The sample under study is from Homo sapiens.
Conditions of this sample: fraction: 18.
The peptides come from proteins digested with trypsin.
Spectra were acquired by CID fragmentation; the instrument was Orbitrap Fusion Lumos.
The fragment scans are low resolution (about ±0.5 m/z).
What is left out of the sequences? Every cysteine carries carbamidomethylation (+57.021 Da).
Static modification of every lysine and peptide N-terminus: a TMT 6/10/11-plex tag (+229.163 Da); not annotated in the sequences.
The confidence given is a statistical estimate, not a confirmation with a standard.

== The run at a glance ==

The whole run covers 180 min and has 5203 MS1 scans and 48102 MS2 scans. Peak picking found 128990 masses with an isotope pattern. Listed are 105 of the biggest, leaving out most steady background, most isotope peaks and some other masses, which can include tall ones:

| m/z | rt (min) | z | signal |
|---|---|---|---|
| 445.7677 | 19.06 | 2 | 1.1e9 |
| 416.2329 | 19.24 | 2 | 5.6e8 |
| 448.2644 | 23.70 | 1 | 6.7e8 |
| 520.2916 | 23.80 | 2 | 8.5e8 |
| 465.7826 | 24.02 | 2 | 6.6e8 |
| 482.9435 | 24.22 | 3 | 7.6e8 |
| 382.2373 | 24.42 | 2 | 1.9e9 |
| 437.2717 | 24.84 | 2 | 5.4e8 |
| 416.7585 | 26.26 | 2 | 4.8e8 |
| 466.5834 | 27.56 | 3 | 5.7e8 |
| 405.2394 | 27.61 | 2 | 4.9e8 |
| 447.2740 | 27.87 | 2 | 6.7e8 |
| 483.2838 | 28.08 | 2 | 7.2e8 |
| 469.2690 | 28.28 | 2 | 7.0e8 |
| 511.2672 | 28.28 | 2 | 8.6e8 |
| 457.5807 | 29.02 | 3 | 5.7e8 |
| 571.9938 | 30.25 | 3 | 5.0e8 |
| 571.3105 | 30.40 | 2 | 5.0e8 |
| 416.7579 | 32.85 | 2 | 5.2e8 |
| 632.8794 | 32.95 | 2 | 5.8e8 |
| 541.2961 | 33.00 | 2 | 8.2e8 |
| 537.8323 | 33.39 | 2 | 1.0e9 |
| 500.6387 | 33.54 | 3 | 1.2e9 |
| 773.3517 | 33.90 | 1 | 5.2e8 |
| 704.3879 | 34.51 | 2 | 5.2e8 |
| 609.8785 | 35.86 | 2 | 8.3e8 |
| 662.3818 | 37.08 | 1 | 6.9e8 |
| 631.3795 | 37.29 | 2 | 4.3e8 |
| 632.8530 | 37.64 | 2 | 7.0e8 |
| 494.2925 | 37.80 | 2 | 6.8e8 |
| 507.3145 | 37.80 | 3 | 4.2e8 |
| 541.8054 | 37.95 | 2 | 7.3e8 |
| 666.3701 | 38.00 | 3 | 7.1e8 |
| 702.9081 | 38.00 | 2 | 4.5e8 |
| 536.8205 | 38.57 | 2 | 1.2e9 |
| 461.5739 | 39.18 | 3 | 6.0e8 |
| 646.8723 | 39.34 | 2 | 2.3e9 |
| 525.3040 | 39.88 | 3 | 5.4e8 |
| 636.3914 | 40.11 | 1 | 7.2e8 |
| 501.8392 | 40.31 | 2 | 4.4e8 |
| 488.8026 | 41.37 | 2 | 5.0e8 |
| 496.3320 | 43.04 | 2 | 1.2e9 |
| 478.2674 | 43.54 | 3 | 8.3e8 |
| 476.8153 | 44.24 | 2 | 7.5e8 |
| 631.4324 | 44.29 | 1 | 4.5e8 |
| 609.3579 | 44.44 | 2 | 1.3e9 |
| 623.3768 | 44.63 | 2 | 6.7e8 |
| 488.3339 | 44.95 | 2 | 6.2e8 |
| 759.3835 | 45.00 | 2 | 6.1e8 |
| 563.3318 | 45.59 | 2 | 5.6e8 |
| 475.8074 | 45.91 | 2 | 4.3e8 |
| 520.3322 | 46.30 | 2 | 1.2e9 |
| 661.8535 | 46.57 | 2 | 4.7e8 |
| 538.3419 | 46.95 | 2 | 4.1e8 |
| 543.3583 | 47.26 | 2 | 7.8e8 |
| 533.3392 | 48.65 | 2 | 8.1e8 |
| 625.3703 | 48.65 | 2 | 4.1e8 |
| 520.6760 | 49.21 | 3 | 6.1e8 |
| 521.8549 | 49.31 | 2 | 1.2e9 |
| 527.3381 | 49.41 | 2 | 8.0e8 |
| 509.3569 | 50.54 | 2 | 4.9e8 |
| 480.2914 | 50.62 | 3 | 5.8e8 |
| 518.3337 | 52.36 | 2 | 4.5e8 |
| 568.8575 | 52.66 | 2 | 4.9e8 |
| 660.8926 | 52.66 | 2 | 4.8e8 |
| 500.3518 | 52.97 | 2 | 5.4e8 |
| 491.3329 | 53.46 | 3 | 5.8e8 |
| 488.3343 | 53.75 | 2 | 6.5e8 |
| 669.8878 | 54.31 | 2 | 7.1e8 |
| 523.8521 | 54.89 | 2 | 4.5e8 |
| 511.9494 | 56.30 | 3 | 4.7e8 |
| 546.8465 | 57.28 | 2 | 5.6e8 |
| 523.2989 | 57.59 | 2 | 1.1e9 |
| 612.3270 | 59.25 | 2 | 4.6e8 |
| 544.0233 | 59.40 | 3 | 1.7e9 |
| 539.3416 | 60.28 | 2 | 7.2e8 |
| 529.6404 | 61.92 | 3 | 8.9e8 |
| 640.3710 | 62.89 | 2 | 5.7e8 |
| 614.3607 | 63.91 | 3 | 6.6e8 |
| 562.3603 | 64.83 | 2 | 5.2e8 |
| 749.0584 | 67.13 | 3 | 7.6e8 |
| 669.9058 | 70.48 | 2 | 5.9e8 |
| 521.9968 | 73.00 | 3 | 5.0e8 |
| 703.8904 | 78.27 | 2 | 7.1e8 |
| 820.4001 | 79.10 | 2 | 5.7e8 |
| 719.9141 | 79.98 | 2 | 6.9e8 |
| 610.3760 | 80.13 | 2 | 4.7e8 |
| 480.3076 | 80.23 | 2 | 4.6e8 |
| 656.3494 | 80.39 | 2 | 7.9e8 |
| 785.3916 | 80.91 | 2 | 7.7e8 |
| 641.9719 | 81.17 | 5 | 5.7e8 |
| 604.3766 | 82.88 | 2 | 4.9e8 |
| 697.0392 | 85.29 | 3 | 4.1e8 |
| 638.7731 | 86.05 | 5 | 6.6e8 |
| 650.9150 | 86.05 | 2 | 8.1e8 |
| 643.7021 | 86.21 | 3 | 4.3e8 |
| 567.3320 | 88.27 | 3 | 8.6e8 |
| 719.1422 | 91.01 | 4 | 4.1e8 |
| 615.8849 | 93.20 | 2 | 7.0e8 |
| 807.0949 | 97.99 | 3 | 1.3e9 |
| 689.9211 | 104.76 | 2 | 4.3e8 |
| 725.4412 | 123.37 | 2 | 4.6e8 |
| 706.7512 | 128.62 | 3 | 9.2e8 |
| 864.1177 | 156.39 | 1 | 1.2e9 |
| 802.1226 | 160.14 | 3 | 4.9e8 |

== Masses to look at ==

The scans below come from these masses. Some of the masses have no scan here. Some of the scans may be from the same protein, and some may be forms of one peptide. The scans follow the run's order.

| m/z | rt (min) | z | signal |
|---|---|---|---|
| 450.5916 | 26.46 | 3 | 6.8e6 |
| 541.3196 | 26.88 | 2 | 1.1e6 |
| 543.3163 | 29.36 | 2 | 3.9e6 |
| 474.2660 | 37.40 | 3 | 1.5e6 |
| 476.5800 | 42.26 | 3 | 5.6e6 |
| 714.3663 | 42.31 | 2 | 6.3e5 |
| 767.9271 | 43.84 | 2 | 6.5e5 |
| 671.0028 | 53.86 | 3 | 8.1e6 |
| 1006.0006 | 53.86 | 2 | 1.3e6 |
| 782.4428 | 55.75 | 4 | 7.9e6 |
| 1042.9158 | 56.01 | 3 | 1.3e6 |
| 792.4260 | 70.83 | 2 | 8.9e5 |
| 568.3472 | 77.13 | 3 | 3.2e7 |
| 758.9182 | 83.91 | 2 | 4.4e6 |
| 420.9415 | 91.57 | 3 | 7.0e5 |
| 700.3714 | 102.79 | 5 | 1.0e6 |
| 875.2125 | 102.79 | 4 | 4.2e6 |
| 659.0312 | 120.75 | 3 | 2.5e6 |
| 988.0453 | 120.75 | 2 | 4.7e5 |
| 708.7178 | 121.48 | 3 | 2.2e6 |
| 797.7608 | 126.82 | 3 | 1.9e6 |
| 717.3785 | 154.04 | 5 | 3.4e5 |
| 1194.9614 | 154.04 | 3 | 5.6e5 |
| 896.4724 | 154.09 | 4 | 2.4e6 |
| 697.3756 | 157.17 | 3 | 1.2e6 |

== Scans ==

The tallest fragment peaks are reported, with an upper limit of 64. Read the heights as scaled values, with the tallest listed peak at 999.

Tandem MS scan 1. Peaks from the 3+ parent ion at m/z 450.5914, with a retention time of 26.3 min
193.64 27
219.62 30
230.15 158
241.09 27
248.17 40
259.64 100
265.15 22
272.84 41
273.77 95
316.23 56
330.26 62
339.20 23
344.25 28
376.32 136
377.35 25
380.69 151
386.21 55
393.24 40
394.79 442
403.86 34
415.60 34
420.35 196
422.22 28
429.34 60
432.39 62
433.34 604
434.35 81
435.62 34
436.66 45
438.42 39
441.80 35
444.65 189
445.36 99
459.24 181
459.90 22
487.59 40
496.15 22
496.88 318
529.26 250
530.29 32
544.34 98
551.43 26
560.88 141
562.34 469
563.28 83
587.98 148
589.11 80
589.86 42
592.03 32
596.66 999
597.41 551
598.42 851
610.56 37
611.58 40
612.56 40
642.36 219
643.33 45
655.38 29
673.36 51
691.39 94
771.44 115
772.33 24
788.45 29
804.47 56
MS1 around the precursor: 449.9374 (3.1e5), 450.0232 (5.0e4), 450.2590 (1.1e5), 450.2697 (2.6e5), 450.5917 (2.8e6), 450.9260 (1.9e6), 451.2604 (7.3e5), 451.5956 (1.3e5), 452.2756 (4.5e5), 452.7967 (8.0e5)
Ranked matches: {"RCLEEGK": 0.99}
Fragment ions:
193.64 27 n/a
219.62 30 n/a
230.15 158 n/a
241.09 27 n/a
248.17 40 n/a
259.64 100 n/a
265.15 22 n/a
272.84 41 n/a
273.77 95 b2 2+
316.23 56 n/a
330.26 62 n/a
339.20 23 n/a
344.25 28 n/a
376.32 136 y1
377.35 25 y1 13C
380.69 151 n/a
386.21 55 n/a
393.24 40 n/a
394.79 442 b4 2+
403.86 34 n/a
415.60 34 n/a
420.35 196 n/a
422.22 28 n/a
429.34 60 n/a
432.39 62 n/a
433.34 604 y2
434.35 81 y2 13C
435.62 34 n/a
436.66 45 n/a
438.42 39 n/a
441.80 35 n/a
444.65 189 precursor-H2O 3+
445.36 99 n/a
459.24 181 b5 2+
459.90 22 n/a
487.59 40 n/a
496.15 22 n/a
496.88 318 n/a
529.26 250 b2-NH3
530.29 32 b2-NH3 13C
544.34 98 y3-H2O
551.43 26 n/a
560.88 141 n/a
562.34 469 y3
563.28 83 y3 13C
587.98 148 n/a
589.11 80 n/a
589.86 42 n/a
592.03 32 n/a
596.66 999 n/a
597.41 551 n/a
598.42 851 n/a
610.56 37 n/a
611.58 40 n/a
612.56 40 n/a
642.36 219 b3-NH3
643.33 45 b3-NH3 13C
655.38 29 n/a
673.36 51 n/a
691.39 94 y4
771.44 115 n/a
772.33 24 n/a
788.45 29 b4
804.47 56 y5

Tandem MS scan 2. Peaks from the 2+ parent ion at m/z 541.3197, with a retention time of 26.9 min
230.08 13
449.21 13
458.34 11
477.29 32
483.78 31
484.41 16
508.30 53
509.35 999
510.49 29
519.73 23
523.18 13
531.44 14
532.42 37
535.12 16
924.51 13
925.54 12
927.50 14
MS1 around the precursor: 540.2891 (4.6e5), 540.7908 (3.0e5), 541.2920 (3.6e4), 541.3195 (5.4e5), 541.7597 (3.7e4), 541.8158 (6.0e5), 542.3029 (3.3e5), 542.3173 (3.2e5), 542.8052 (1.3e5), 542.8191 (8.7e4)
Ranked matches: {"EVHQALR": 0.60}
Fragment ions:
230.08 13 n/a
449.21 13 n/a
458.34 11 n/a
477.29 32 n/a
483.78 31 n/a
484.41 16 n/a
508.30 53 n/a
509.35 999 n/a
510.49 29 n/a
519.73 23 n/a
523.18 13 n/a
531.44 14 n/a
532.42 37 precursor-H2O 2+
535.12 16 n/a
924.51 13 n/a
925.54 12 n/a
927.50 14 n/a

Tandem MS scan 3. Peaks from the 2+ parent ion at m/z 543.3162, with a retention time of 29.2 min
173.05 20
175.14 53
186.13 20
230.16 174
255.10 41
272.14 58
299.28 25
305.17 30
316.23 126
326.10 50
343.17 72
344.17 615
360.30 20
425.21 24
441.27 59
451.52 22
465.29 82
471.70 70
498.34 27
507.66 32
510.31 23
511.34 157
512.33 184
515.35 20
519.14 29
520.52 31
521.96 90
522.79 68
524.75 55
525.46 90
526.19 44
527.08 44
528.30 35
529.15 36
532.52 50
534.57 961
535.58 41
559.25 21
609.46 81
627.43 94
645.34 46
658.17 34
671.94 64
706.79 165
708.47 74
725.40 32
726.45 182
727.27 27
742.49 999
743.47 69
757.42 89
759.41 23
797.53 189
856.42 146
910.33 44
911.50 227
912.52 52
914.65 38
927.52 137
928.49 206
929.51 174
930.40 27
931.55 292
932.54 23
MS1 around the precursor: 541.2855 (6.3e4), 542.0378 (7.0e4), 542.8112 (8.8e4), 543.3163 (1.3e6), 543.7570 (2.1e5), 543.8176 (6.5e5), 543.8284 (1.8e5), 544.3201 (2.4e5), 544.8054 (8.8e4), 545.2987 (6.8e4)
Ranked matches: {"NPVSVANR": 0.99}
Fragment ions:
173.05 20 n/a
175.14 53 y1
186.13 20 n/a
230.16 174 y4 2+
255.10 41 n/a
272.14 58 y2-NH3
299.28 25 n/a
305.17 30 n/a
316.23 126 a1
326.10 50 n/a
343.17 72 y3-NH3
344.17 615 b1
360.30 20 y3
425.21 24 n/a
441.27 59 b2
451.52 22 n/a
465.29 82 n/a
471.70 70 n/a
498.34 27 n/a
507.66 32 n/a
510.31 23 n/a
511.34 157 n/a
512.33 184 a3
515.35 20 n/a
519.14 29 n/a
520.52 31 n/a
521.96 90 n/a
522.79 68 n/a
524.75 55 n/a
525.46 90 n/a
526.19 44 n/a
527.08 44 n/a
528.30 35 n/a
529.15 36 n/a
532.52 50 n/a
534.57 961 precursor-H2O 2+
535.58 41 n/a
559.25 21 n/a
609.46 81 b4-H2O
627.43 94 b4
645.34 46 y6
658.17 34 n/a
671.94 64 n/a
706.79 165 n/a
708.47 74 b5-H2O
725.40 32 y7-NH3
726.45 182 b5
727.27 27 b5 13C
742.49 999 y7
743.47 69 y7 13C
757.42 89 n/a
759.41 23 n/a
797.53 189 b6
856.42 146 n/a
910.33 44 n/a
911.50 227 b7
912.52 52 b7 13C
914.65 38 n/a
927.52 137 n/a
928.49 206 n/a
929.51 174 n/a
930.40 27 n/a
931.55 292 n/a
932.54 23 n/a

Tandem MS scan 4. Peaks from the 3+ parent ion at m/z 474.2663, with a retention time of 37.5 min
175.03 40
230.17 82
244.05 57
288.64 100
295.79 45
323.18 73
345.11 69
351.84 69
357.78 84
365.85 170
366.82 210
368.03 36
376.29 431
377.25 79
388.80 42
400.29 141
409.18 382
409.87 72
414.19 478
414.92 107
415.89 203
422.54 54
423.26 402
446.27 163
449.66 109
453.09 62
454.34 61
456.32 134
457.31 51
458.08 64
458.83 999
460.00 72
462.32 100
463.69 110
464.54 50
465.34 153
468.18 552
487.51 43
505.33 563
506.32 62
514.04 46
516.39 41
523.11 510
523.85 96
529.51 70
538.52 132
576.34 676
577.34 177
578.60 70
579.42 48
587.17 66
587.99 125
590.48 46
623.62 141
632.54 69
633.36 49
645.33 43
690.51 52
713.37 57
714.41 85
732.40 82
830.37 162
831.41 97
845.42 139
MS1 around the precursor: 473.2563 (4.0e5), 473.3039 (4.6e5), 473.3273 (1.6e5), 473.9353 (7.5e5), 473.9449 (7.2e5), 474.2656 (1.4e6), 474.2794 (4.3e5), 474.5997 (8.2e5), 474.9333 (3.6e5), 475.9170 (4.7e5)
Ranked matches: {"HYDSIAEK": 0.99}
Fragment ions:
175.03 40 n/a
230.17 82 n/a
244.05 57 n/a
288.64 100 y3 2+
295.79 45 n/a
323.18 73 b3 2+
345.11 69 n/a
351.84 69 n/a
357.78 84 b4-H2O 2+
365.85 170 n/a
366.82 210 b4 2+
368.03 36 n/a
376.29 431 y1
377.25 79 y1 13C
388.80 42 y5 2+
400.29 141 n/a
409.18 382 n/a
409.87 72 n/a
414.19 478 b5-H2O 2+
414.92 107 n/a
415.89 203 n/a
422.54 54 n/a
423.26 402 b5 2+
446.27 163 y6 2+
449.66 109 n/a
453.09 62 n/a
454.34 61 n/a
456.32 134 n/a
457.31 51 n/a
458.08 64 n/a
458.83 999 b6 2+
460.00 72 n/a
462.32 100 n/a
463.69 110 n/a
464.54 50 n/a
465.34 153 n/a
468.18 552 precursor-H2O 3+
487.51 43 n/a
505.33 563 y2
506.32 62 y2 13C
514.04 46 n/a
516.39 41 n/a
523.11 510 b7 2+
523.85 96 n/a
529.51 70 n/a
538.52 132 n/a
576.34 676 y3
577.34 177 y3 13C
578.60 70 n/a
579.42 48 n/a
587.17 66 n/a
587.99 125 n/a
590.48 46 n/a
623.62 141 n/a
632.54 69 n/a
633.36 49 n/a
645.33 43 b3
690.51 52 n/a
713.37 57 n/a
714.41 85 n/a
732.40 82 b4
830.37 162 n/a
831.41 97 n/a
845.42 139 b5

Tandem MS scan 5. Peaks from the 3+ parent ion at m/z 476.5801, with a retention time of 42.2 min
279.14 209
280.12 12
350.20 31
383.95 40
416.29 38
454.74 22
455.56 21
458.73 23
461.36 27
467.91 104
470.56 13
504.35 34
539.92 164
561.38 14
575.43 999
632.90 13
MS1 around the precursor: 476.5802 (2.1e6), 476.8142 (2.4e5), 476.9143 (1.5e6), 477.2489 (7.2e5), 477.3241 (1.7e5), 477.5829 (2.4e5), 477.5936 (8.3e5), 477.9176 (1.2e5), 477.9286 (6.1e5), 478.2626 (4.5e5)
Ranked matches: {"EHFQHVAAPY": 0.85}
Fragment ions:
279.14 209 y2
280.12 12 n/a
350.20 31 y3
383.95 40 n/a
416.29 38 n/a
454.74 22 b5 2+
455.56 21 n/a
458.73 23 n/a
461.36 27 n/a
467.91 104 n/a
470.56 13 n/a
504.35 34 b6 2+
539.92 164 b7 2+
561.38 14 n/a
575.43 999 b8 2+
632.90 13 n/a

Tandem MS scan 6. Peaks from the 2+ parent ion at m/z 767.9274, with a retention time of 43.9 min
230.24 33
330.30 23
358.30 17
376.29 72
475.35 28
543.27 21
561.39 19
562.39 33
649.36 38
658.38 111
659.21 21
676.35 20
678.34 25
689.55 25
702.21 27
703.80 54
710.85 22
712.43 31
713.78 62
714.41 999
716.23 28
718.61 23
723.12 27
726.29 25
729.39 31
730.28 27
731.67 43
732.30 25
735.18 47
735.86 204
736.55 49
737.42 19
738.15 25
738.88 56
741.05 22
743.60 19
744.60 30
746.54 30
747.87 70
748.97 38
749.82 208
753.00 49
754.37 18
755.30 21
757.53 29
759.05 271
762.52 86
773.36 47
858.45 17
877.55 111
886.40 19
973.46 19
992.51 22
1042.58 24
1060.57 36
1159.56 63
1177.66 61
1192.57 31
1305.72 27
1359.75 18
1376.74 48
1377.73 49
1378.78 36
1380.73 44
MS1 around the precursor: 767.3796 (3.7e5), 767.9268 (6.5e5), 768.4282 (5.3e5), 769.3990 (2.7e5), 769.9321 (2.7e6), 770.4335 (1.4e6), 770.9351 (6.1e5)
Ranked matches: {"QGQDN[Deamidated]LSSVK": 0.99}
Fragment ions:
230.24 33 n/a
330.30 23 a1
358.30 17 n/a
376.29 72 y1
475.35 28 y2
543.27 21 b3
561.39 19 n/a
562.39 33 y3
649.36 38 y4
658.38 111 b4
659.21 21 b4 13C
676.35 20 n/a
678.34 25 n/a
689.55 25 n/a
702.21 27 n/a
703.80 54 n/a
710.85 22 n/a
712.43 31 n/a
713.78 62 n/a
714.41 999 n/a
716.23 28 n/a
718.61 23 n/a
723.12 27 n/a
726.29 25 n/a
729.39 31 n/a
730.28 27 n/a
731.67 43 n/a
732.30 25 n/a
735.18 47 n/a
735.86 204 n/a
736.55 49 n/a
737.42 19 n/a
738.15 25 n/a
738.88 56 n/a
741.05 22 n/a
743.60 19 n/a
744.60 30 y5-H2O
746.54 30 n/a
747.87 70 n/a
748.97 38 n/a
749.82 208 n/a
753.00 49 n/a
754.37 18 n/a
755.30 21 b5-H2O
757.53 29 n/a
759.05 271 precursor-H2O 2+
762.52 86 y5
773.36 47 b5
858.45 17 n/a
877.55 111 y6
886.40 19 b6
973.46 19 b7
992.51 22 y7
1042.58 24 b8-H2O
1060.57 36 b8
1159.56 63 b9
1177.66 61 y9
1192.57 31 n/a
1305.72 27 n/a
1359.75 18 n/a
1376.74 48 n/a
1377.73 49 n/a
1378.78 36 n/a
1380.73 44 n/a

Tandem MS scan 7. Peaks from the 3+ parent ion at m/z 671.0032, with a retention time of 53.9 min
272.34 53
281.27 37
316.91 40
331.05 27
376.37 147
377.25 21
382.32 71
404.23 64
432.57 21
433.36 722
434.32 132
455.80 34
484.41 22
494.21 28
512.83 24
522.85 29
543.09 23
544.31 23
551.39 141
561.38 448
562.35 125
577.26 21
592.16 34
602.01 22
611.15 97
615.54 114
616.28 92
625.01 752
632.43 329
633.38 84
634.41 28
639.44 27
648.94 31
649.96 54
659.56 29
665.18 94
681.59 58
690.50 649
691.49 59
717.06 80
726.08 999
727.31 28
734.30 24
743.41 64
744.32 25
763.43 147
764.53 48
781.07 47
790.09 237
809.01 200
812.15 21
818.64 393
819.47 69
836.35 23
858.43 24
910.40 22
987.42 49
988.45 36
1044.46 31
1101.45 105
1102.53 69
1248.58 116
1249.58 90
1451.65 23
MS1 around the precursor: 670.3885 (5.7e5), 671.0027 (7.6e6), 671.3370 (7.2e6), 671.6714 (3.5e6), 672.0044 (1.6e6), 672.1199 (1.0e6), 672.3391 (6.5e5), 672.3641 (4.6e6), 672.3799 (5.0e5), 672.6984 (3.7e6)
Ranked matches: {"SSPGGQDEGGFMAQGK": 0.99}
Fragment ions:
272.34 53 n/a
281.27 37 y3 2+
316.91 40 y4 2+
331.05 27 n/a
376.37 147 y1
377.25 21 y1 13C
382.32 71 y5 2+
404.23 64 b2
432.57 21 n/a
433.36 722 y2
434.32 132 y2 13C
455.80 34 y6 2+
484.41 22 n/a
494.21 28 b8 2+
512.83 24 y8 2+
522.85 29 b9 2+
543.09 23 n/a
544.31 23 n/a
551.39 141 b10 2+
561.38 448 y3
562.35 125 y3 13C
577.26 21 y9 2+
592.16 34 n/a
602.01 22 n/a
611.15 97 n/a
615.54 114 n/a
616.28 92 b11-H2O 2+ or b11-NH3 2+
625.01 752 b11 2+
632.43 329 y4
633.38 84 y4 13C
634.41 28 n/a
639.44 27 n/a
648.94 31 n/a
649.96 54 n/a
659.56 29 n/a
665.18 94 precursor-H2O 3+
681.59 58 n/a
690.50 649 b12 2+
691.49 59 n/a
717.06 80 b13-H2O 2+
726.08 999 b13 2+
727.31 28 n/a
734.30 24 n/a
743.41 64 b6
744.32 25 b6 13C
763.43 147 y5
764.53 48 y5 13C
781.07 47 b14-H2O 2+
790.09 237 b14 2+
809.01 200 n/a
812.15 21 n/a
818.64 393 b15 2+
819.47 69 n/a
836.35 23 n/a
858.43 24 b7
910.40 22 y6
987.42 49 b8
988.45 36 b8 13C
1044.46 31 b9
1101.45 105 b10
1102.53 69 b10 13C
1248.58 116 b11
1249.58 90 b11 13C
1451.65 23 n/a

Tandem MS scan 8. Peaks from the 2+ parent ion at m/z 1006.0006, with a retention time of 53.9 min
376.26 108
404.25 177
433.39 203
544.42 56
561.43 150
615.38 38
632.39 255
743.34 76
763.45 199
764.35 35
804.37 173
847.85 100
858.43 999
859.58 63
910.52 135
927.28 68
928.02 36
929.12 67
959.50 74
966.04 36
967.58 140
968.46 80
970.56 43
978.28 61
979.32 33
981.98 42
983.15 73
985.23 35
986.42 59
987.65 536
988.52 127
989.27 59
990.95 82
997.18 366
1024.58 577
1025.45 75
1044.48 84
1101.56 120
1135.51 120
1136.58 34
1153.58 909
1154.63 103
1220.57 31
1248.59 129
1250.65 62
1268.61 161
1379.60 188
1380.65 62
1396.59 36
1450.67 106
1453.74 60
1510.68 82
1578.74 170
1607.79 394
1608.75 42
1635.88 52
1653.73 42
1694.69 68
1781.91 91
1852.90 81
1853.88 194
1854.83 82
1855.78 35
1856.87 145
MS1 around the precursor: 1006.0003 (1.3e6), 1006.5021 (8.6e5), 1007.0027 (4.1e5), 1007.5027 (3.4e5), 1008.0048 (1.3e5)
Same neutral mass as scan 7, in a different charge state and at about the same time. Shared peaks include that scan's b9, b10, b11, y2, y3, y4, y5 and y6.
Ranked matches: {"SSPGGQDEGGFMAQGK": 0.99}
Fragment ions:
376.26 108 y1 or a2
404.25 177 b2
433.39 203 y2
544.42 56 y3-NH3
561.43 150 y3
615.38 38 n/a
632.39 255 y4
743.34 76 b6
763.45 199 y5
764.35 35 y5 13C
804.37 173 y14 2+
847.85 100 y15 2+
858.43 999 b7
859.58 63 b7 13C
910.52 135 y6
927.28 68 n/a
928.02 36 n/a
929.12 67 n/a
959.50 74 a8
966.04 36 n/a
967.58 140 y7
968.46 80 y7 13C
970.56 43 b8-NH3
978.28 61 n/a
979.32 33 n/a
981.98 42 n/a
983.15 73 n/a
985.23 35 n/a
986.42 59 n/a
987.65 536 b8
988.52 127 b8 13C
989.27 59 n/a
990.95 82 n/a
997.18 366 precursor-H2O 2+
1024.58 577 y8
1025.45 75 y8 13C
1044.48 84 b9
1101.56 120 b10
1135.51 120 y9-H2O
1136.58 34 n/a
1153.58 909 y9
1154.63 103 y9 13C
1220.57 31 a11
1248.59 129 b11
1250.65 62 y10-H2O
1268.61 161 y10
1379.60 188 b12
1380.65 62 b12 13C
1396.59 36 y11
1450.67 106 b13
1453.74 60 y12
1510.68 82 y13
1578.74 170 b14
1607.79 394 y14
1608.75 42 y14 13C
1635.88 52 b15
1653.73 42 n/a
1694.69 68 y15
1781.91 91 n/a
1852.90 81 n/a
1853.88 194 n/a
1854.83 82 n/a
1855.78 35 n/a
1856.87 145 n/a

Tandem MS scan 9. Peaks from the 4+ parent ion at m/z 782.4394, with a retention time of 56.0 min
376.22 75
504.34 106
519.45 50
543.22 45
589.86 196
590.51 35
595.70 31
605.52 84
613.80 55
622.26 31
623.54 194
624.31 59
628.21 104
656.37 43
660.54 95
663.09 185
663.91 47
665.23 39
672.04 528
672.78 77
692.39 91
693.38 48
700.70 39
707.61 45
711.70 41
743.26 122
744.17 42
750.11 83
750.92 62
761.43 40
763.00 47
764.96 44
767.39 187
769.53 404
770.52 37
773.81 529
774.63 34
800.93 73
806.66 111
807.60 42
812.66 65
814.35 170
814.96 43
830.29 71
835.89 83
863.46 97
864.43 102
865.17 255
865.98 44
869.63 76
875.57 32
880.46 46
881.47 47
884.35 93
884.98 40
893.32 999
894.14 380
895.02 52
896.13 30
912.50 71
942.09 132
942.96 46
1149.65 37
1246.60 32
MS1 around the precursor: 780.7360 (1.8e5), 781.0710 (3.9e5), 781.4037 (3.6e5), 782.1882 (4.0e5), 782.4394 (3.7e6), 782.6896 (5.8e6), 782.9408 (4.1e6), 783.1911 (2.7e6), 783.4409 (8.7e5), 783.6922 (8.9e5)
Ranked matches: {"VLGQSSSKPAAAATGPPPGNTSSTQK": 0.99}
Fragment ions:
376.22 75 y1
504.34 106 y2
519.45 50 n/a
543.22 45 n/a
589.86 196 n/a
590.51 35 n/a
595.70 31 n/a
605.52 84 y3
613.80 55 n/a
622.26 31 n/a
623.54 194 b8 2+ or y10 2+
624.31 59 n/a
628.21 104 n/a
656.37 43 n/a
660.54 95 n/a
663.09 185 n/a
663.91 47 n/a
665.23 39 n/a
672.04 528 b9 2+ or y11 2+
672.78 77 n/a
692.39 91 y4
693.38 48 y4 13C
700.70 39 n/a
707.61 45 n/a
711.70 41 n/a
743.26 122 b11 2+
744.17 42 n/a
750.11 83 n/a
750.92 62 n/a
761.43 40 y5-H2O
763.00 47 n/a
764.96 44 n/a
767.39 187 n/a
769.53 404 n/a
770.52 37 n/a
773.81 529 n/a
774.63 34 n/a
800.93 73 n/a
806.66 111 n/a
807.60 42 n/a
812.66 65 n/a
814.35 170 b13 2+
814.96 43 n/a
830.29 71 n/a
835.89 83 n/a
863.46 97 y6-NH3
864.43 102 b14 2+
865.17 255 n/a
865.98 44 n/a
869.63 76 n/a
875.57 32 n/a
880.46 46 y6
881.47 47 n/a
884.35 93 n/a
884.98 40 n/a
893.32 999 b15 2+ or y17 2+
894.14 380 n/a
895.02 52 n/a
896.13 30 n/a
912.50 71 n/a
942.09 132 n/a
942.96 46 n/a
1149.65 37 n/a
1246.60 32 n/a

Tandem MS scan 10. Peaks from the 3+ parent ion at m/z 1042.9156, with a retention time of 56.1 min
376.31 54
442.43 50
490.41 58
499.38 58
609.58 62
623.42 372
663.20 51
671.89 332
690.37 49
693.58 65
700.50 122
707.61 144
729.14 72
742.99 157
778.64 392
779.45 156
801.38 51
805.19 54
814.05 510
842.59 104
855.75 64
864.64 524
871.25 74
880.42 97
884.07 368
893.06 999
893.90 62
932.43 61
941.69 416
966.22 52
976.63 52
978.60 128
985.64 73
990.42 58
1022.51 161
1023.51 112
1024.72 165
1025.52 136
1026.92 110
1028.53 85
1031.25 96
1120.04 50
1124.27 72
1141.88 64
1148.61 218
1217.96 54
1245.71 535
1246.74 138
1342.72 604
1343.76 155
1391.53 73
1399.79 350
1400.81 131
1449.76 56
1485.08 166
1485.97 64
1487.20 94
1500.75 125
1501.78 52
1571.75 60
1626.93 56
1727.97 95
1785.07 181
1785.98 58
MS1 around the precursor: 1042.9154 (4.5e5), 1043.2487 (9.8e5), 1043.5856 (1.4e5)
The same neutral mass as scan 9, in a different charge state and at about the same time. The peaks in common include scan 9's b11 2+, b13 2+, b14 2+, y1 and y6.
Ranked matches: {"VLGQSSSKPAAAATGPPPGNTSSTQK": 0.99}
Fragment ions:
376.31 54 y1
442.43 50 b2
490.41 58 n/a
499.38 58 b3
609.58 62 n/a
623.42 372 b8 2+ or y10 2+
663.20 51 n/a
671.89 332 b9 2+ or y11 2+
690.37 49 n/a
693.58 65 n/a
700.50 122 y12 2+
707.61 144 b10 2+
729.14 72 n/a
742.99 157 b11 2+
778.64 392 b12 2+
779.45 156 y5
801.38 51 b6
805.19 54 n/a
814.05 510 b13 2+
842.59 104 n/a
855.75 64 n/a
864.64 524 b14 2+
871.25 74 n/a
880.42 97 y6
884.07 368 b15-H2O 2+ or y17-H2O 2+
893.06 999 y17 2+ or b15 2+
893.90 62 n/a
932.43 61 n/a
941.69 416 y18 2+ or b16 2+
966.22 52 n/a
976.63 52 y7-H2O
978.60 128 n/a
985.64 73 n/a
990.42 58 n/a
1022.51 161 n/a
1023.51 112 n/a
1024.72 165 n/a
1025.52 136 n/a
1026.92 110 n/a
1028.53 85 n/a
1031.25 96 n/a
1120.04 50 y19 2+
1124.27 72 b20 2+
1141.88 64 n/a
1148.61 218 y9
1217.96 54 n/a
1245.71 535 y10
1246.74 138 y10 13C
1342.72 604 y11
1343.76 155 y11 13C
1391.53 73 n/a
1399.79 350 y12
1400.81 131 y12 13C
1449.76 56 n/a
1485.08 166 b11
1485.97 64 b11 13C
1487.20 94 n/a
1500.75 125 y13
1501.78 52 y13 13C
1571.75 60 y14
1626.93 56 b13
1727.97 95 b14
1785.07 181 b15
1785.98 58 b15 13C

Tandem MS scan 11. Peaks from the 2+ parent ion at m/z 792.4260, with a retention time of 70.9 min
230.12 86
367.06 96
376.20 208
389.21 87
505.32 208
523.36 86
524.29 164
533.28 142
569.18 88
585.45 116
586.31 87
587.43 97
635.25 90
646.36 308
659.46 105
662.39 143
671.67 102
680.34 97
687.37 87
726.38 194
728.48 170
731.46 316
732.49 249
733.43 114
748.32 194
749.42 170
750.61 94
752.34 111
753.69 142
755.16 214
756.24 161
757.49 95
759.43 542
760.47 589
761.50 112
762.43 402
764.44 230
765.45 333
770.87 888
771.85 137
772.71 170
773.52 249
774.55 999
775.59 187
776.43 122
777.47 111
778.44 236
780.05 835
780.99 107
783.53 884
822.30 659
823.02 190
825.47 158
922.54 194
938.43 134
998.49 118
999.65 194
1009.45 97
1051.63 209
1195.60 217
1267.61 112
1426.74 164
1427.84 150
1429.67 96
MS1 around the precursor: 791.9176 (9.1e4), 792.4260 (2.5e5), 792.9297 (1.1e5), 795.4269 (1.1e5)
Ranked matches: {"SSELIYSGELTR": 0.99}
Fragment ions:
230.12 86 n/a
367.06 96 n/a
376.20 208 a2
389.21 87 y3
505.32 208 a3
523.36 86 n/a
524.29 164 n/a
533.28 142 b3
569.18 88 n/a
585.45 116 n/a
586.31 87 n/a
587.43 97 n/a
635.25 90 n/a
646.36 308 b4
659.46 105 n/a
662.39 143 y6
671.67 102 n/a
680.34 97 n/a
687.37 87 n/a
726.38 194 n/a
728.48 170 n/a
731.46 316 a5
732.49 249 n/a
733.43 114 n/a
748.32 194 n/a
749.42 170 n/a
750.61 94 n/a
752.34 111 n/a
753.69 142 n/a
755.16 214 n/a
756.24 161 n/a
757.49 95 n/a
759.43 542 b5
760.47 589 n/a
761.50 112 n/a
762.43 402 n/a
764.44 230 n/a
765.45 333 n/a
770.87 888 n/a
771.85 137 n/a
772.71 170 n/a
773.52 249 n/a
774.55 999 n/a
775.59 187 n/a
776.43 122 n/a
777.47 111 n/a
778.44 236 n/a
780.05 835 n/a
780.99 107 n/a
783.53 884 precursor-H2O 2+
822.30 659 n/a
823.02 190 n/a
825.47 158 y7
922.54 194 b6
938.43 134 y8
998.49 118 n/a
999.65 194 n/a
1009.45 97 b7
1051.63 209 y9
1195.60 217 b9
1267.61 112 y11
1426.74 164 n/a
1427.84 150 n/a
1429.67 96 n/a

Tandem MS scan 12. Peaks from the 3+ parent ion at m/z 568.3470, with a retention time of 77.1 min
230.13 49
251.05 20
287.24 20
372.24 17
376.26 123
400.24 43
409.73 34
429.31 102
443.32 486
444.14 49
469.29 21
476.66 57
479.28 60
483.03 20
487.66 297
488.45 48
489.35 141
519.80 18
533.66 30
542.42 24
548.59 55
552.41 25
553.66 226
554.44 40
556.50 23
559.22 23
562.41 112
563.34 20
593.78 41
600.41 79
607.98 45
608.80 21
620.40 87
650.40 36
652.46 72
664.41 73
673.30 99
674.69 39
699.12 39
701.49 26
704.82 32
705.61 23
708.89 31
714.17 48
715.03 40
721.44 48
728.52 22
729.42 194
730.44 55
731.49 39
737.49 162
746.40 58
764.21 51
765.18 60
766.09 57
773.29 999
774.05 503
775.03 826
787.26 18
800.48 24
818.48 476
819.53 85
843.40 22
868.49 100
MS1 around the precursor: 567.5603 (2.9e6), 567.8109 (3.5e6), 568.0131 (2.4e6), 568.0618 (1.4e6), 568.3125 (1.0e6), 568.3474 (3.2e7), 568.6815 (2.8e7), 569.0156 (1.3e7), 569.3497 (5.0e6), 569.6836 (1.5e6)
Ranked matches: {"GLSLERPTMIK": 0.99}
Fragment ions:
230.13 49 n/a
251.05 20 n/a
287.24 20 b1
372.24 17 a2
376.26 123 y1
400.24 43 b2
409.73 34 y5 2+
429.31 102 n/a
443.32 486 b6 2+
444.14 49 n/a
469.29 21 b3-H2O
476.66 57 n/a
479.28 60 n/a
483.03 20 n/a
487.66 297 y6 2+
488.45 48 n/a
489.35 141 y2
519.80 18 n/a
533.66 30 n/a
542.42 24 b8 2+
548.59 55 n/a
552.41 25 y7 2+
553.66 226 n/a
554.44 40 n/a
556.50 23 n/a
559.22 23 n/a
562.41 112 precursor-H2O 3+
563.34 20 n/a
593.78 41 n/a
600.41 79 b4
607.98 45 b9 2+
608.80 21 n/a
620.40 87 y3
650.40 36 n/a
652.46 72 y9 2+
664.41 73 b10 2+
673.30 99 n/a
674.69 39 n/a
699.12 39 n/a
701.49 26 n/a
704.82 32 n/a
705.61 23 n/a
708.89 31 y10 2+
714.17 48 n/a
715.03 40 n/a
721.44 48 y4
728.52 22 n/a
729.42 194 b5
730.44 55 b5 13C
731.49 39 n/a
737.49 162 n/a
746.40 58 n/a
764.21 51 n/a
765.18 60 n/a
766.09 57 n/a
773.29 999 n/a
774.05 503 n/a
775.03 826 n/a
787.26 18 n/a
800.48 24 n/a
818.48 476 y5
819.53 85 y5 13C
843.40 22 n/a
868.49 100 b6-NH3

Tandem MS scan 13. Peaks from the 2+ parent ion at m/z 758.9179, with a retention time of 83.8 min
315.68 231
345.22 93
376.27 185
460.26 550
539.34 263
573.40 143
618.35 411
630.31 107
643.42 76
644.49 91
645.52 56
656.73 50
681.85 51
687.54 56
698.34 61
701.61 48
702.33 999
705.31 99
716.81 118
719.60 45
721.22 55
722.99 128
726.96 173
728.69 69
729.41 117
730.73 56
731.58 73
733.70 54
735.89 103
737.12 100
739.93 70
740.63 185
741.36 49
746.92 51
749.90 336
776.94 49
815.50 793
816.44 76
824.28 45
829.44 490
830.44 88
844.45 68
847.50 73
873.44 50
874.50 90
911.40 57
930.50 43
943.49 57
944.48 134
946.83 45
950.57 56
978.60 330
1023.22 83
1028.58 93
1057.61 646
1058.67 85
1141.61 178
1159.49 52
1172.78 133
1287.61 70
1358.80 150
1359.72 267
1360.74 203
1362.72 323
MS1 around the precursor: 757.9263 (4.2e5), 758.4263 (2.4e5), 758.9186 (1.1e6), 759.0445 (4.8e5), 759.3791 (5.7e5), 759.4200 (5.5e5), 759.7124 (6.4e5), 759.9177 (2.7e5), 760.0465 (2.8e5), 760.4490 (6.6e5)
Ranked matches: {"DDLELYYK": 0.99}
Fragment ions:
315.68 231 n/a
345.22 93 b1
376.27 185 y1
460.26 550 b2
539.34 263 y2
573.40 143 b3
618.35 411 n/a
630.31 107 n/a
643.42 76 n/a
644.49 91 n/a
645.52 56 n/a
656.73 50 n/a
681.85 51 n/a
687.54 56 n/a
698.34 61 n/a
701.61 48 n/a
702.33 999 b4 or y3
705.31 99 n/a
716.81 118 n/a
719.60 45 n/a
721.22 55 n/a
722.99 128 n/a
726.96 173 n/a
728.69 69 n/a
729.41 117 n/a
730.73 56 n/a
731.58 73 n/a
733.70 54 n/a
735.89 103 n/a
737.12 100 n/a
739.93 70 n/a
740.63 185 n/a
741.36 49 n/a
746.92 51 n/a
749.90 336 precursor-H2O 2+
776.94 49 n/a
815.50 793 y4
816.44 76 y4 13C
824.28 45 n/a
829.44 490 n/a
830.44 88 n/a
844.45 68 n/a
847.50 73 n/a
873.44 50 n/a
874.50 90 n/a
911.40 57 n/a
930.50 43 n/a
943.49 57 n/a
944.48 134 y5
946.83 45 n/a
950.57 56 a6
978.60 330 b6
1023.22 83 n/a
1028.58 93 n/a
1057.61 646 y6
1058.67 85 y6 13C
1141.61 178 b7
1159.49 52 n/a
1172.78 133 y7
1287.61 70 n/a
1358.80 150 n/a
1359.72 267 n/a
1360.74 203 n/a
1362.72 323 n/a

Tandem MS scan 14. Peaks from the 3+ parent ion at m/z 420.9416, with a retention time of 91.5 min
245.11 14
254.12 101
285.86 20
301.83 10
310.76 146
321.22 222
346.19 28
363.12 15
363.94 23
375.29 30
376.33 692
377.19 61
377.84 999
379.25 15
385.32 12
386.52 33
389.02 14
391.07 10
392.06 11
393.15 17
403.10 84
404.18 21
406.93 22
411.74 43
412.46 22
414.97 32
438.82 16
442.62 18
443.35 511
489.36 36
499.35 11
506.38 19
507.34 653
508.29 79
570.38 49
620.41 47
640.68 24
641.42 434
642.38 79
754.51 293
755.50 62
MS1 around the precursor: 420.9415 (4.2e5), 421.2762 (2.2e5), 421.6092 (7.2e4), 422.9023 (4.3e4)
Ranked matches: {"AVVAALMK": 0.70, "VLQALMK": 0.15}
Fragment ions, taking the likeliest candidate:
245.11 14 n/a
254.12 101 y2 2+
285.86 20 n/a
301.83 10 n/a
310.76 146 y3 2+
321.22 222 b5 2+
346.19 28 y4 2+
363.12 15 n/a
363.94 23 n/a
375.29 30 n/a
376.33 692 y1
377.19 61 y1 13C
377.84 999 b6 2+
379.25 15 n/a
385.32 12 n/a
386.52 33 n/a
389.02 14 n/a
391.07 10 n/a
392.06 11 n/a
393.15 17 n/a
403.10 84 n/a
404.18 21 n/a
406.93 22 n/a
411.74 43 n/a
412.46 22 n/a
414.97 32 n/a
438.82 16 n/a
442.62 18 n/a
443.35 511 b7 2+
489.36 36 y2-H2O
499.35 11 n/a
506.38 19 n/a
507.34 653 y2
508.29 79 y2 13C
570.38 49 b4
620.41 47 y3
640.68 24 n/a
641.42 434 b5
642.38 79 b5 13C
754.51 293 b6
755.50 62 b6 13C

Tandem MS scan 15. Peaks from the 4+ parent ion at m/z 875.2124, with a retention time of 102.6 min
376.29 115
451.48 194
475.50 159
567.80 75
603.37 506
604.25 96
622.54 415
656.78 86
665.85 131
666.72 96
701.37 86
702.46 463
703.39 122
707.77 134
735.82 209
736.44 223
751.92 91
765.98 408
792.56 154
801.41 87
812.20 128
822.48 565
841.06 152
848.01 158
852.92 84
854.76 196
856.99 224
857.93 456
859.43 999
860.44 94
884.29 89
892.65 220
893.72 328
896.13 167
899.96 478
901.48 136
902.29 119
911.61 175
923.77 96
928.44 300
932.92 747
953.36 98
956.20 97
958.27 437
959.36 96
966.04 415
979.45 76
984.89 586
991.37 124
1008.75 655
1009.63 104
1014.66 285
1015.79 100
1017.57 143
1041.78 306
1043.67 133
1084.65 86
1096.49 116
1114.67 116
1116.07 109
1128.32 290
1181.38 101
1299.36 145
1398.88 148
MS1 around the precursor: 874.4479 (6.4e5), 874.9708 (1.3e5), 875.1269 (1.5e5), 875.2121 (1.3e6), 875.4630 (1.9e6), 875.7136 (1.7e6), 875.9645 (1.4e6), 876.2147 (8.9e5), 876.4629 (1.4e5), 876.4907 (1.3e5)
Ranked matches: {"RLEASDGGLDSAELAAELGM[Oxidation]EHQAVVGAVK": 0.99}
Fragment ions:
376.29 115 y1
451.48 194 b6 2+
475.50 159 n/a
567.80 75 n/a
603.37 506 y4
604.25 96 y4 13C
622.54 415 b10 2+
656.78 86 y17 3+ or b11-H2O 2+
665.85 131 b11 2+
666.72 96 n/a
701.37 86 b12 2+
702.46 463 y5
703.39 122 y5 13C
707.77 134 n/a
735.82 209 y12 2+
736.44 223 n/a
751.92 91 n/a
765.98 408 b13 2+
792.56 154 y13 2+
801.41 87 y6
812.20 128 n/a
822.48 565 b14 2+
841.06 152 n/a
848.01 158 n/a
852.92 84 n/a
854.76 196 n/a
856.99 224 y14 2+
857.93 456 b15 2+
859.43 999 n/a
860.44 94 n/a
884.29 89 n/a
892.65 220 y15 2+
893.72 328 b16 2+
896.13 167 n/a
899.96 478 b24 3+
901.48 136 b6
902.29 119 n/a
911.61 175 n/a
923.77 96 n/a
928.44 300 y16 2+
932.92 747 b25 3+
953.36 98 n/a
956.20 97 n/a
958.27 437 b7 or b17 2+
959.36 96 n/a
966.04 415 b26 3+
979.45 76 n/a
984.89 586 y17 2+ or b27 3+
991.37 124 n/a
1008.75 655 b28 3+
1009.63 104 n/a
1014.66 285 b18 2+
1015.79 100 n/a
1017.57 143 n/a
1041.78 306 b29 3+
1043.67 133 n/a
1084.65 86 y19 2+
1096.49 116 n/a
1114.67 116 n/a
1116.07 109 n/a
1128.32 290 y20 2+ or b9
1181.38 101 b21 2+
1299.36 145 y24 2+
1398.88 148 b25 2+

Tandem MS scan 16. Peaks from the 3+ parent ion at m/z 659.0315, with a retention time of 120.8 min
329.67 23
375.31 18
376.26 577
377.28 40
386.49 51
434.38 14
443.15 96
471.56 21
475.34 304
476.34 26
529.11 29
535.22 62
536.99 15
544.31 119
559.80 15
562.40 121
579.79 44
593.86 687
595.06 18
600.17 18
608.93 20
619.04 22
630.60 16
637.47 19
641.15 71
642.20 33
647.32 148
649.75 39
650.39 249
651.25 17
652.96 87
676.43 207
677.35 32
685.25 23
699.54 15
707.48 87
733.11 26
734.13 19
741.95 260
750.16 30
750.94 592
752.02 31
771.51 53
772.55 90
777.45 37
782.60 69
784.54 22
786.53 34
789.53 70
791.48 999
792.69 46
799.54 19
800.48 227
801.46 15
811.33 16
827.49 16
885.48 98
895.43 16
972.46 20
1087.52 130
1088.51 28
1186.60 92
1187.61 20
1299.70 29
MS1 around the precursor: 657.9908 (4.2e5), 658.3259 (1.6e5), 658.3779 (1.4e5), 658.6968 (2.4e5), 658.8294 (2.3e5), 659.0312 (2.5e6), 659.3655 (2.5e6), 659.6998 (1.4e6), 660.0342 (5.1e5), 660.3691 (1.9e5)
Ranked matches: {"YYETVSDVLNSVK": 0.99}
Fragment ions:
329.67 23 n/a
375.31 18 n/a
376.26 577 y1
377.28 40 y1 13C
386.49 51 n/a
434.38 14 n/a
443.15 96 b5 2+
471.56 21 n/a
475.34 304 y2
476.34 26 y2 13C
529.11 29 n/a
535.22 62 b7-H2O 2+
536.99 15 n/a
544.31 119 b7 2+
559.80 15 n/a
562.40 121 y3
579.79 44 n/a
593.86 687 b8 2+
595.06 18 n/a
600.17 18 n/a
608.93 20 n/a
619.04 22 n/a
630.60 16 n/a
637.47 19 n/a
641.15 71 n/a
642.20 33 n/a
647.32 148 n/a
649.75 39 n/a
650.39 249 b9 2+
651.25 17 n/a
652.96 87 precursor-H2O 3+
676.43 207 y4
677.35 32 y4 13C
685.25 23 b3
699.54 15 n/a
707.48 87 b10 2+
733.11 26 n/a
734.13 19 n/a
741.95 260 b11-H2O 2+
750.16 30 n/a
750.94 592 b11 2+
752.02 31 n/a
771.51 53 y5-H2O
772.55 90 y5-NH3
777.45 37 n/a
782.60 69 n/a
784.54 22 n/a
786.53 34 b4
789.53 70 y5
791.48 999 b12-H2O 2+
792.69 46 n/a
799.54 19 n/a
800.48 227 b12 2+
801.46 15 n/a
811.33 16 n/a
827.49 16 n/a
885.48 98 b5
895.43 16 n/a
972.46 20 b6
1087.52 130 b7
1088.51 28 b7 13C
1186.60 92 b8
1187.61 20 b8 13C
1299.70 29 b9

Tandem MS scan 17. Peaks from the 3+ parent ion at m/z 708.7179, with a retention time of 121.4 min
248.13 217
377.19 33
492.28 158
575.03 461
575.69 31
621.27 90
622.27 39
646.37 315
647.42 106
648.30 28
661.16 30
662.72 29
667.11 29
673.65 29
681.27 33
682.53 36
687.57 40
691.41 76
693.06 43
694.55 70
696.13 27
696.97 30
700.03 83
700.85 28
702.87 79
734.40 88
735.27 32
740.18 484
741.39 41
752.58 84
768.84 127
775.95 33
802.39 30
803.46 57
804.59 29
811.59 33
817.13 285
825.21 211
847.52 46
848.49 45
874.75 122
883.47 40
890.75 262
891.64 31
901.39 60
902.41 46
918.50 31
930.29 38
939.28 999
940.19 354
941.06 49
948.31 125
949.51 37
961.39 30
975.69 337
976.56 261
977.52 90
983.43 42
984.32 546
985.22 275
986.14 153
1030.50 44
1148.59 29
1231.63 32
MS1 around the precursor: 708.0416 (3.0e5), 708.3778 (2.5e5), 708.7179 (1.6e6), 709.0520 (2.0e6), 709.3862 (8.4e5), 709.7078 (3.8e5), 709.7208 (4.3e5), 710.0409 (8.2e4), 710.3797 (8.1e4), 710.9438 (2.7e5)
Ranked matches: unassigned

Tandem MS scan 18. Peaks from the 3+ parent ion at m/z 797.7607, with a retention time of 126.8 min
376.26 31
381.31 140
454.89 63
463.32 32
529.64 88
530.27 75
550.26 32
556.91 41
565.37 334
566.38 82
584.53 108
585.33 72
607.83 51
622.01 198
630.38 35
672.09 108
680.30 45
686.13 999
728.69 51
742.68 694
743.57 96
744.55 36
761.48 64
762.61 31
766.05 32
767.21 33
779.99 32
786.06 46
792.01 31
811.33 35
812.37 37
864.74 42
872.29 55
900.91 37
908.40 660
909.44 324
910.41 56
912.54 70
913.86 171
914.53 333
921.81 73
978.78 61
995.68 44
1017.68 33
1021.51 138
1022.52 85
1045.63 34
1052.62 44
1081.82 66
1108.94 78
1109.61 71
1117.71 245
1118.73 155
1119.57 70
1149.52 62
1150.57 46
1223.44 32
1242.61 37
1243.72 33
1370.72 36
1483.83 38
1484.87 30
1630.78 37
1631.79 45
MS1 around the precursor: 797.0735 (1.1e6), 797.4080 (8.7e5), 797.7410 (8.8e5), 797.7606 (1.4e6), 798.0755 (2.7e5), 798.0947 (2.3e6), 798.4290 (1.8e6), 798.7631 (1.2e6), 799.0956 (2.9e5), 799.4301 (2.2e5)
Ranked matches: {"FLRDPAEALQLPMDYVQR": 0.99}
Fragment ions:
376.26 31 n/a
381.31 140 b4 2+
454.89 63 y7 2+
463.32 32 n/a
529.64 88 b7 2+
530.27 75 n/a
550.26 32 n/a
556.91 41 n/a
565.37 334 y4
566.38 82 y4 13C
584.53 108 n/a
585.33 72 n/a
607.83 51 n/a
622.01 198 b9 2+
630.38 35 n/a
672.09 108 n/a
680.30 45 y5
686.13 999 b10 2+
728.69 51 n/a
742.68 694 b11 2+
743.57 96 n/a
744.55 36 n/a
761.48 64 b4
762.61 31 b4 13C
766.05 32 n/a
767.21 33 n/a
779.99 32 n/a
786.06 46 n/a
792.01 31 n/a
811.33 35 y6
812.37 37 n/a
864.74 42 n/a
872.29 55 n/a
900.91 37 n/a
908.40 660 y7
909.44 324 y7 13C
910.41 56 n/a
912.54 70 b6-NH3
913.86 171 b14 2+
914.53 333 n/a
921.81 73 n/a
978.78 61 n/a
995.68 44 b15 2+
1017.68 33 n/a
1021.51 138 y8
1022.52 85 y8 13C
1045.63 34 n/a
1052.62 44 n/a
1081.82 66 n/a
1108.94 78 n/a
1109.61 71 n/a
1117.71 245 n/a
1118.73 155 n/a
1119.57 70 n/a
1149.52 62 y9
1150.57 46 y9 13C
1223.44 32 n/a
1242.61 37 b9
1243.72 33 b9 13C
1370.72 36 b10
1483.83 38 b11
1484.87 30 b11 13C
1630.78 37 y14
1631.79 45 y14 13C

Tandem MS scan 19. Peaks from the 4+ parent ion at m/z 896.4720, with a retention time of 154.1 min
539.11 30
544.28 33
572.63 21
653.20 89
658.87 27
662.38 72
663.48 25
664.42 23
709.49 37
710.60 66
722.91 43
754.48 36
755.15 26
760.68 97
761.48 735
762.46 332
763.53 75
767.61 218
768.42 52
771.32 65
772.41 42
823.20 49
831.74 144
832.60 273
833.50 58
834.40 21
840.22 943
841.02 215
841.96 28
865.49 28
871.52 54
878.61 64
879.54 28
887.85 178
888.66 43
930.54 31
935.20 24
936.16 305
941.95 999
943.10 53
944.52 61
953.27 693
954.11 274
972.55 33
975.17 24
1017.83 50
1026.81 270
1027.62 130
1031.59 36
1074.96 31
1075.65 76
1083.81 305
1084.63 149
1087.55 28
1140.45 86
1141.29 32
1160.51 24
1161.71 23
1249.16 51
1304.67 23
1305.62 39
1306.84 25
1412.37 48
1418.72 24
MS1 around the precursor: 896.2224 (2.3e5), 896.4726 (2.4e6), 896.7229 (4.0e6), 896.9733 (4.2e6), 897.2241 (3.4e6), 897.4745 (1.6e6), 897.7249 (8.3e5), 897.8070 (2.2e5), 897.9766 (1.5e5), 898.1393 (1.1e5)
Ranked matches: {"ITAFVPNDGCLNFIEENDEVLVAGFGRK": 0.90}
Fragment ions:
539.11 30 n/a
544.28 33 n/a
572.63 21 n/a
653.20 89 y10 2+ or b10 2+
658.87 27 n/a
662.38 72 b4
663.48 25 b4 13C
664.42 23 n/a
709.49 37 n/a
710.60 66 n/a
722.91 43 n/a
754.48 36 n/a
755.15 26 n/a
760.68 97 y18 3+
761.48 735 b5
762.46 332 b5 13C
763.53 75 n/a
767.61 218 y12 2+
768.42 52 n/a
771.32 65 n/a
772.41 42 n/a
823.20 49 n/a
831.74 144 n/a
832.60 273 n/a
833.50 58 n/a
834.40 21 n/a
840.22 943 b13 2+
841.02 215 n/a
841.96 28 n/a
865.49 28 n/a
871.52 54 n/a
878.61 64 n/a
879.54 28 n/a
887.85 178 n/a
888.66 43 n/a
930.54 31 n/a
935.20 24 n/a
936.16 305 n/a
941.95 999 y23 3+
943.10 53 n/a
944.52 61 n/a
953.27 693 y15 2+
954.11 274 n/a
972.55 33 b7
975.17 24 n/a
1017.83 50 n/a
1026.81 270 y16 2+
1027.62 130 n/a
1031.59 36 n/a
1074.96 31 n/a
1075.65 76 n/a
1083.81 305 y17 2+
1084.63 149 n/a
1087.55 28 b8
1140.45 86 y18 2+ or b18 2+
1141.29 32 n/a
1160.51 24 n/a
1161.71 23 n/a
1249.16 51 n/a
1304.67 23 n/a
1305.62 39 n/a
1306.84 25 n/a
1412.37 48 n/a
1418.72 24 n/a

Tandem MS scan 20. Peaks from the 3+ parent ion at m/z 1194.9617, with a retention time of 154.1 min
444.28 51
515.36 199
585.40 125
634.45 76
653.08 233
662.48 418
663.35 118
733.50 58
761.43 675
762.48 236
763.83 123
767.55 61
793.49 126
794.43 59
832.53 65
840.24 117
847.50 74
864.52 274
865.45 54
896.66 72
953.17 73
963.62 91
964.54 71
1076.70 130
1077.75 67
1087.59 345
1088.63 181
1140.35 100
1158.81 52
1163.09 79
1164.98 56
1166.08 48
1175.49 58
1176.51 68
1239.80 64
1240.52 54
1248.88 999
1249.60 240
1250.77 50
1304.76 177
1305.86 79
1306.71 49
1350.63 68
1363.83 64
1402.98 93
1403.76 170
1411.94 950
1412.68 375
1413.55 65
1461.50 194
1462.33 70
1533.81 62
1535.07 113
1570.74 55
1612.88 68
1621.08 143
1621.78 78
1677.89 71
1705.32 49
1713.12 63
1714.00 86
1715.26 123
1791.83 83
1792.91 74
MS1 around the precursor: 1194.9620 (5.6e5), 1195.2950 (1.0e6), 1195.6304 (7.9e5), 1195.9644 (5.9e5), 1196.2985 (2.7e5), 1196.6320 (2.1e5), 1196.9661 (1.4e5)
The same neutral mass as scan 19, at another charge and at about the same time. The peaks in common include scan 19's b4, b5, b8, y12 2+ and y15 2+.
Ranked matches: {"ITAFVPNDGCLNFIEENDEVLVAGFGRK": 0.99}
Fragment ions:
444.28 51 b2
515.36 199 b3
585.40 125 n/a
634.45 76 a4
653.08 233 y10 2+ or b10 2+
662.48 418 b4
663.35 118 b4 13C
733.50 58 a5
761.43 675 b5
762.48 236 b5 13C
763.83 123 n/a
767.55 61 y12 2+
793.49 126 y5
794.43 59 y5 13C
832.53 65 n/a
840.24 117 n/a
847.50 74 y6-NH3
864.52 274 y6
865.45 54 y6 13C
896.66 72 n/a
953.17 73 y15 2+
963.62 91 y7
964.54 71 y7 13C
1076.70 130 y8
1077.75 67 y8 13C
1087.59 345 b8
1088.63 181 b8 13C
1140.35 100 y18 2+ or b18 2+
1158.81 52 y9-NH3
1163.09 79 n/a
1164.98 56 n/a
1166.08 48 n/a
1175.49 58 n/a
1176.51 68 n/a
1239.80 64 y20-H2O 2+
1240.52 54 n/a
1248.88 999 y20 2+
1249.60 240 n/a
1250.77 50 n/a
1304.76 177 y10
1305.86 79 y10 13C
1306.71 49 n/a
1350.63 68 n/a
1363.83 64 n/a
1402.98 93 n/a
1403.76 170 n/a
1411.94 950 y23 2+
1412.68 375 n/a
1413.55 65 n/a
1461.50 194 y24 2+
1462.33 70 n/a
1533.81 62 y12
1535.07 113 y25 2+
1570.74 55 n/a
1612.88 68 n/a
1621.08 143 y27 2+
1621.78 78 n/a
1677.89 71 n/a
1705.32 49 n/a
1713.12 63 n/a
1714.00 86 n/a
1715.26 123 n/a
1791.83 83 y14 or b14
1792.91 74 n/a

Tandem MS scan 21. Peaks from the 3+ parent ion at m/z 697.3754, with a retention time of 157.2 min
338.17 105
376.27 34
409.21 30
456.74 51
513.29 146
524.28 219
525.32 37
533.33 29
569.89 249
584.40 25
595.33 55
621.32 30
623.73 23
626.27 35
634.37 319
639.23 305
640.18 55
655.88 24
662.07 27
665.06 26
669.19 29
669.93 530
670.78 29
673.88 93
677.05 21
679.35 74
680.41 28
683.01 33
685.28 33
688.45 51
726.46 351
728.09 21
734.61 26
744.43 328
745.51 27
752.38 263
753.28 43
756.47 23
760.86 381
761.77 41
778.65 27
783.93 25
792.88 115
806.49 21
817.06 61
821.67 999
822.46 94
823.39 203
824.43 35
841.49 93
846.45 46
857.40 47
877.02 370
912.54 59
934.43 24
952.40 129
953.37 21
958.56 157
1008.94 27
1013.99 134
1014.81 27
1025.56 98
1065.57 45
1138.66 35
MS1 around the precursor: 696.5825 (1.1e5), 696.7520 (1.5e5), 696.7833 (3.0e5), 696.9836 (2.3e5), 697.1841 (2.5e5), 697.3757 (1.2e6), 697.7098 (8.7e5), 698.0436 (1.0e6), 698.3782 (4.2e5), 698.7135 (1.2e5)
Ranked matches: {"FGPNVPALLEAIDDAYR": 0.99}
Fragment ions:
338.17 105 y2
376.27 34 n/a
409.21 30 y3
456.74 51 n/a
513.29 146 b3-H2O or b8 2+
524.28 219 y4
525.32 37 y4 13C
533.33 29 y9 2+
569.89 249 b9 2+
584.40 25 n/a
595.33 55 n/a
621.32 30 y5-H2O
623.73 23 n/a
626.27 35 n/a
634.37 319 b10 2+
639.23 305 y5
640.18 55 y5 13C
655.88 24 n/a
662.07 27 n/a
665.06 26 n/a
669.19 29 n/a
669.93 530 b11 2+
670.78 29 n/a
673.88 93 y12 2+
677.05 21 n/a
679.35 74 n/a
680.41 28 n/a
683.01 33 n/a
685.28 33 n/a
688.45 51 n/a
726.46 351 b12 2+ or b5-H2O
728.09 21 n/a
734.61 26 n/a
744.43 328 b5
745.51 27 b5 13C
752.38 263 y6
753.28 43 y6 13C
756.47 23 n/a
760.86 381 n/a
761.77 41 n/a
778.65 27 n/a
783.93 25 b13 2+
792.88 115 n/a
806.49 21 n/a
817.06 61 n/a
821.67 999 n/a
822.46 94 n/a
823.39 203 y7
824.43 35 n/a
841.49 93 b6
846.45 46 n/a
857.40 47 y16 2+
877.02 370 b15 2+
912.54 59 b7
934.43 24 y8-H2O
952.40 129 y8
953.37 21 y8 13C
958.56 157 b16 2+
1008.94 27 n/a
1013.99 134 n/a
1014.81 27 n/a
1025.56 98 b8
1065.57 45 y9
1138.66 35 b9

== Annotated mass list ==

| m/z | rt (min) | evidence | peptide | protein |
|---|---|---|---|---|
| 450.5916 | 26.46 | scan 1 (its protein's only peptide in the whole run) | RCLEEGK | NDUFA8 (rests on one peptide) |
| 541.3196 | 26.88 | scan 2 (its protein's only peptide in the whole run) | EVHQALR (uncertain) | OR11A1, if the peptide is right (rests on one peptide) |
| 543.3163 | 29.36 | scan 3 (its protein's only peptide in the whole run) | NPVSVANR | TASP1 (rests on one peptide) |
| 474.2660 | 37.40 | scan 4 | HYDSIAEK | AP1AR |
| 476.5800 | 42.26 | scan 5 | EHFQHVAAPY | ADNP |
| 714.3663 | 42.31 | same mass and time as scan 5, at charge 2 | EHFQHVAAPY | ADNP |
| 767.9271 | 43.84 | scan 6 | QGQDN[Deamidated]LSSVK | ERP29 |
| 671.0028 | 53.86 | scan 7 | SSPGGQDEGGFMAQGK | PXN |
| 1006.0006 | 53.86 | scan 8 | SSPGGQDEGGFMAQGK | PXN |
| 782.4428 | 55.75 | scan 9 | VLGQSSSKPAAAATGPPPGNTSSTQK | ADNP |
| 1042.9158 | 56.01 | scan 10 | VLGQSSSKPAAAATGPPPGNTSSTQK | ADNP |
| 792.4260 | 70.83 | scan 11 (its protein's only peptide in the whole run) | SSELIYSGELTR | ARHGEF4 (rests on one peptide) |
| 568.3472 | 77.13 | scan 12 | GLSLERPTMIK | FARSA |
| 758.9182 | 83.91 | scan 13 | DDLELYYK | COG2 |
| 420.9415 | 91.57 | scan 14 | AVVAALMK (uncertain) | SRPRA, if the peptide is right |
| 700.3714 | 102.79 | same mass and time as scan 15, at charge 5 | RLEASDGGLDSAELAAELGM[Oxidation]EHQAVVGAVK | FARSA |
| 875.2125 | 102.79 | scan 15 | RLEASDGGLDSAELAAELGM[Oxidation]EHQAVVGAVK | FARSA |
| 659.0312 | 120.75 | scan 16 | YYETVSDVLNSVK | COG2 |
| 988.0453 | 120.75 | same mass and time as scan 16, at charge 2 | YYETVSDVLNSVK | COG2 |
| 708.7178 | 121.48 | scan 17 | unassigned | - |
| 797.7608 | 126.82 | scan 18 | FLRDPAEALQLPMDYVQR | FARSA |
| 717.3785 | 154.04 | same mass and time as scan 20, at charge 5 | ITAFVPNDGCLNFIEENDEVLVAGFGRK | RPS23 |
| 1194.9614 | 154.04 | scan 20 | ITAFVPNDGCLNFIEENDEVLVAGFGRK | RPS23 |
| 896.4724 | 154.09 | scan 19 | ITAFVPNDGCLNFIEENDEVLVAGFGRK | RPS23 |
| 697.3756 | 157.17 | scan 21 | FGPNVPALLEAIDDAYR | SMC6 |

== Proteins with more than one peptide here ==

- Scans 5, 9 and 10: 2 peptides of Activity-dependent neuroprotector homeobox protein (ADNP, Q9H2P0). These scans cover residues 187-196 and 420-445 of its 1102 residues.
- Scans 12, 15 and 18: 3 peptides of Phenylalanine--tRNA ligase alpha subunit (FARSA, Q9Y285). These scans cover residues 13-42, 278-295 and 458-468 of its 508 residues.
- Scans 13 and 16: 2 peptides of Conserved oligomeric Golgi complex subunit 2 (COG2, Q14746). These scans cover residues 47-54 and 646-658 of its 738 residues.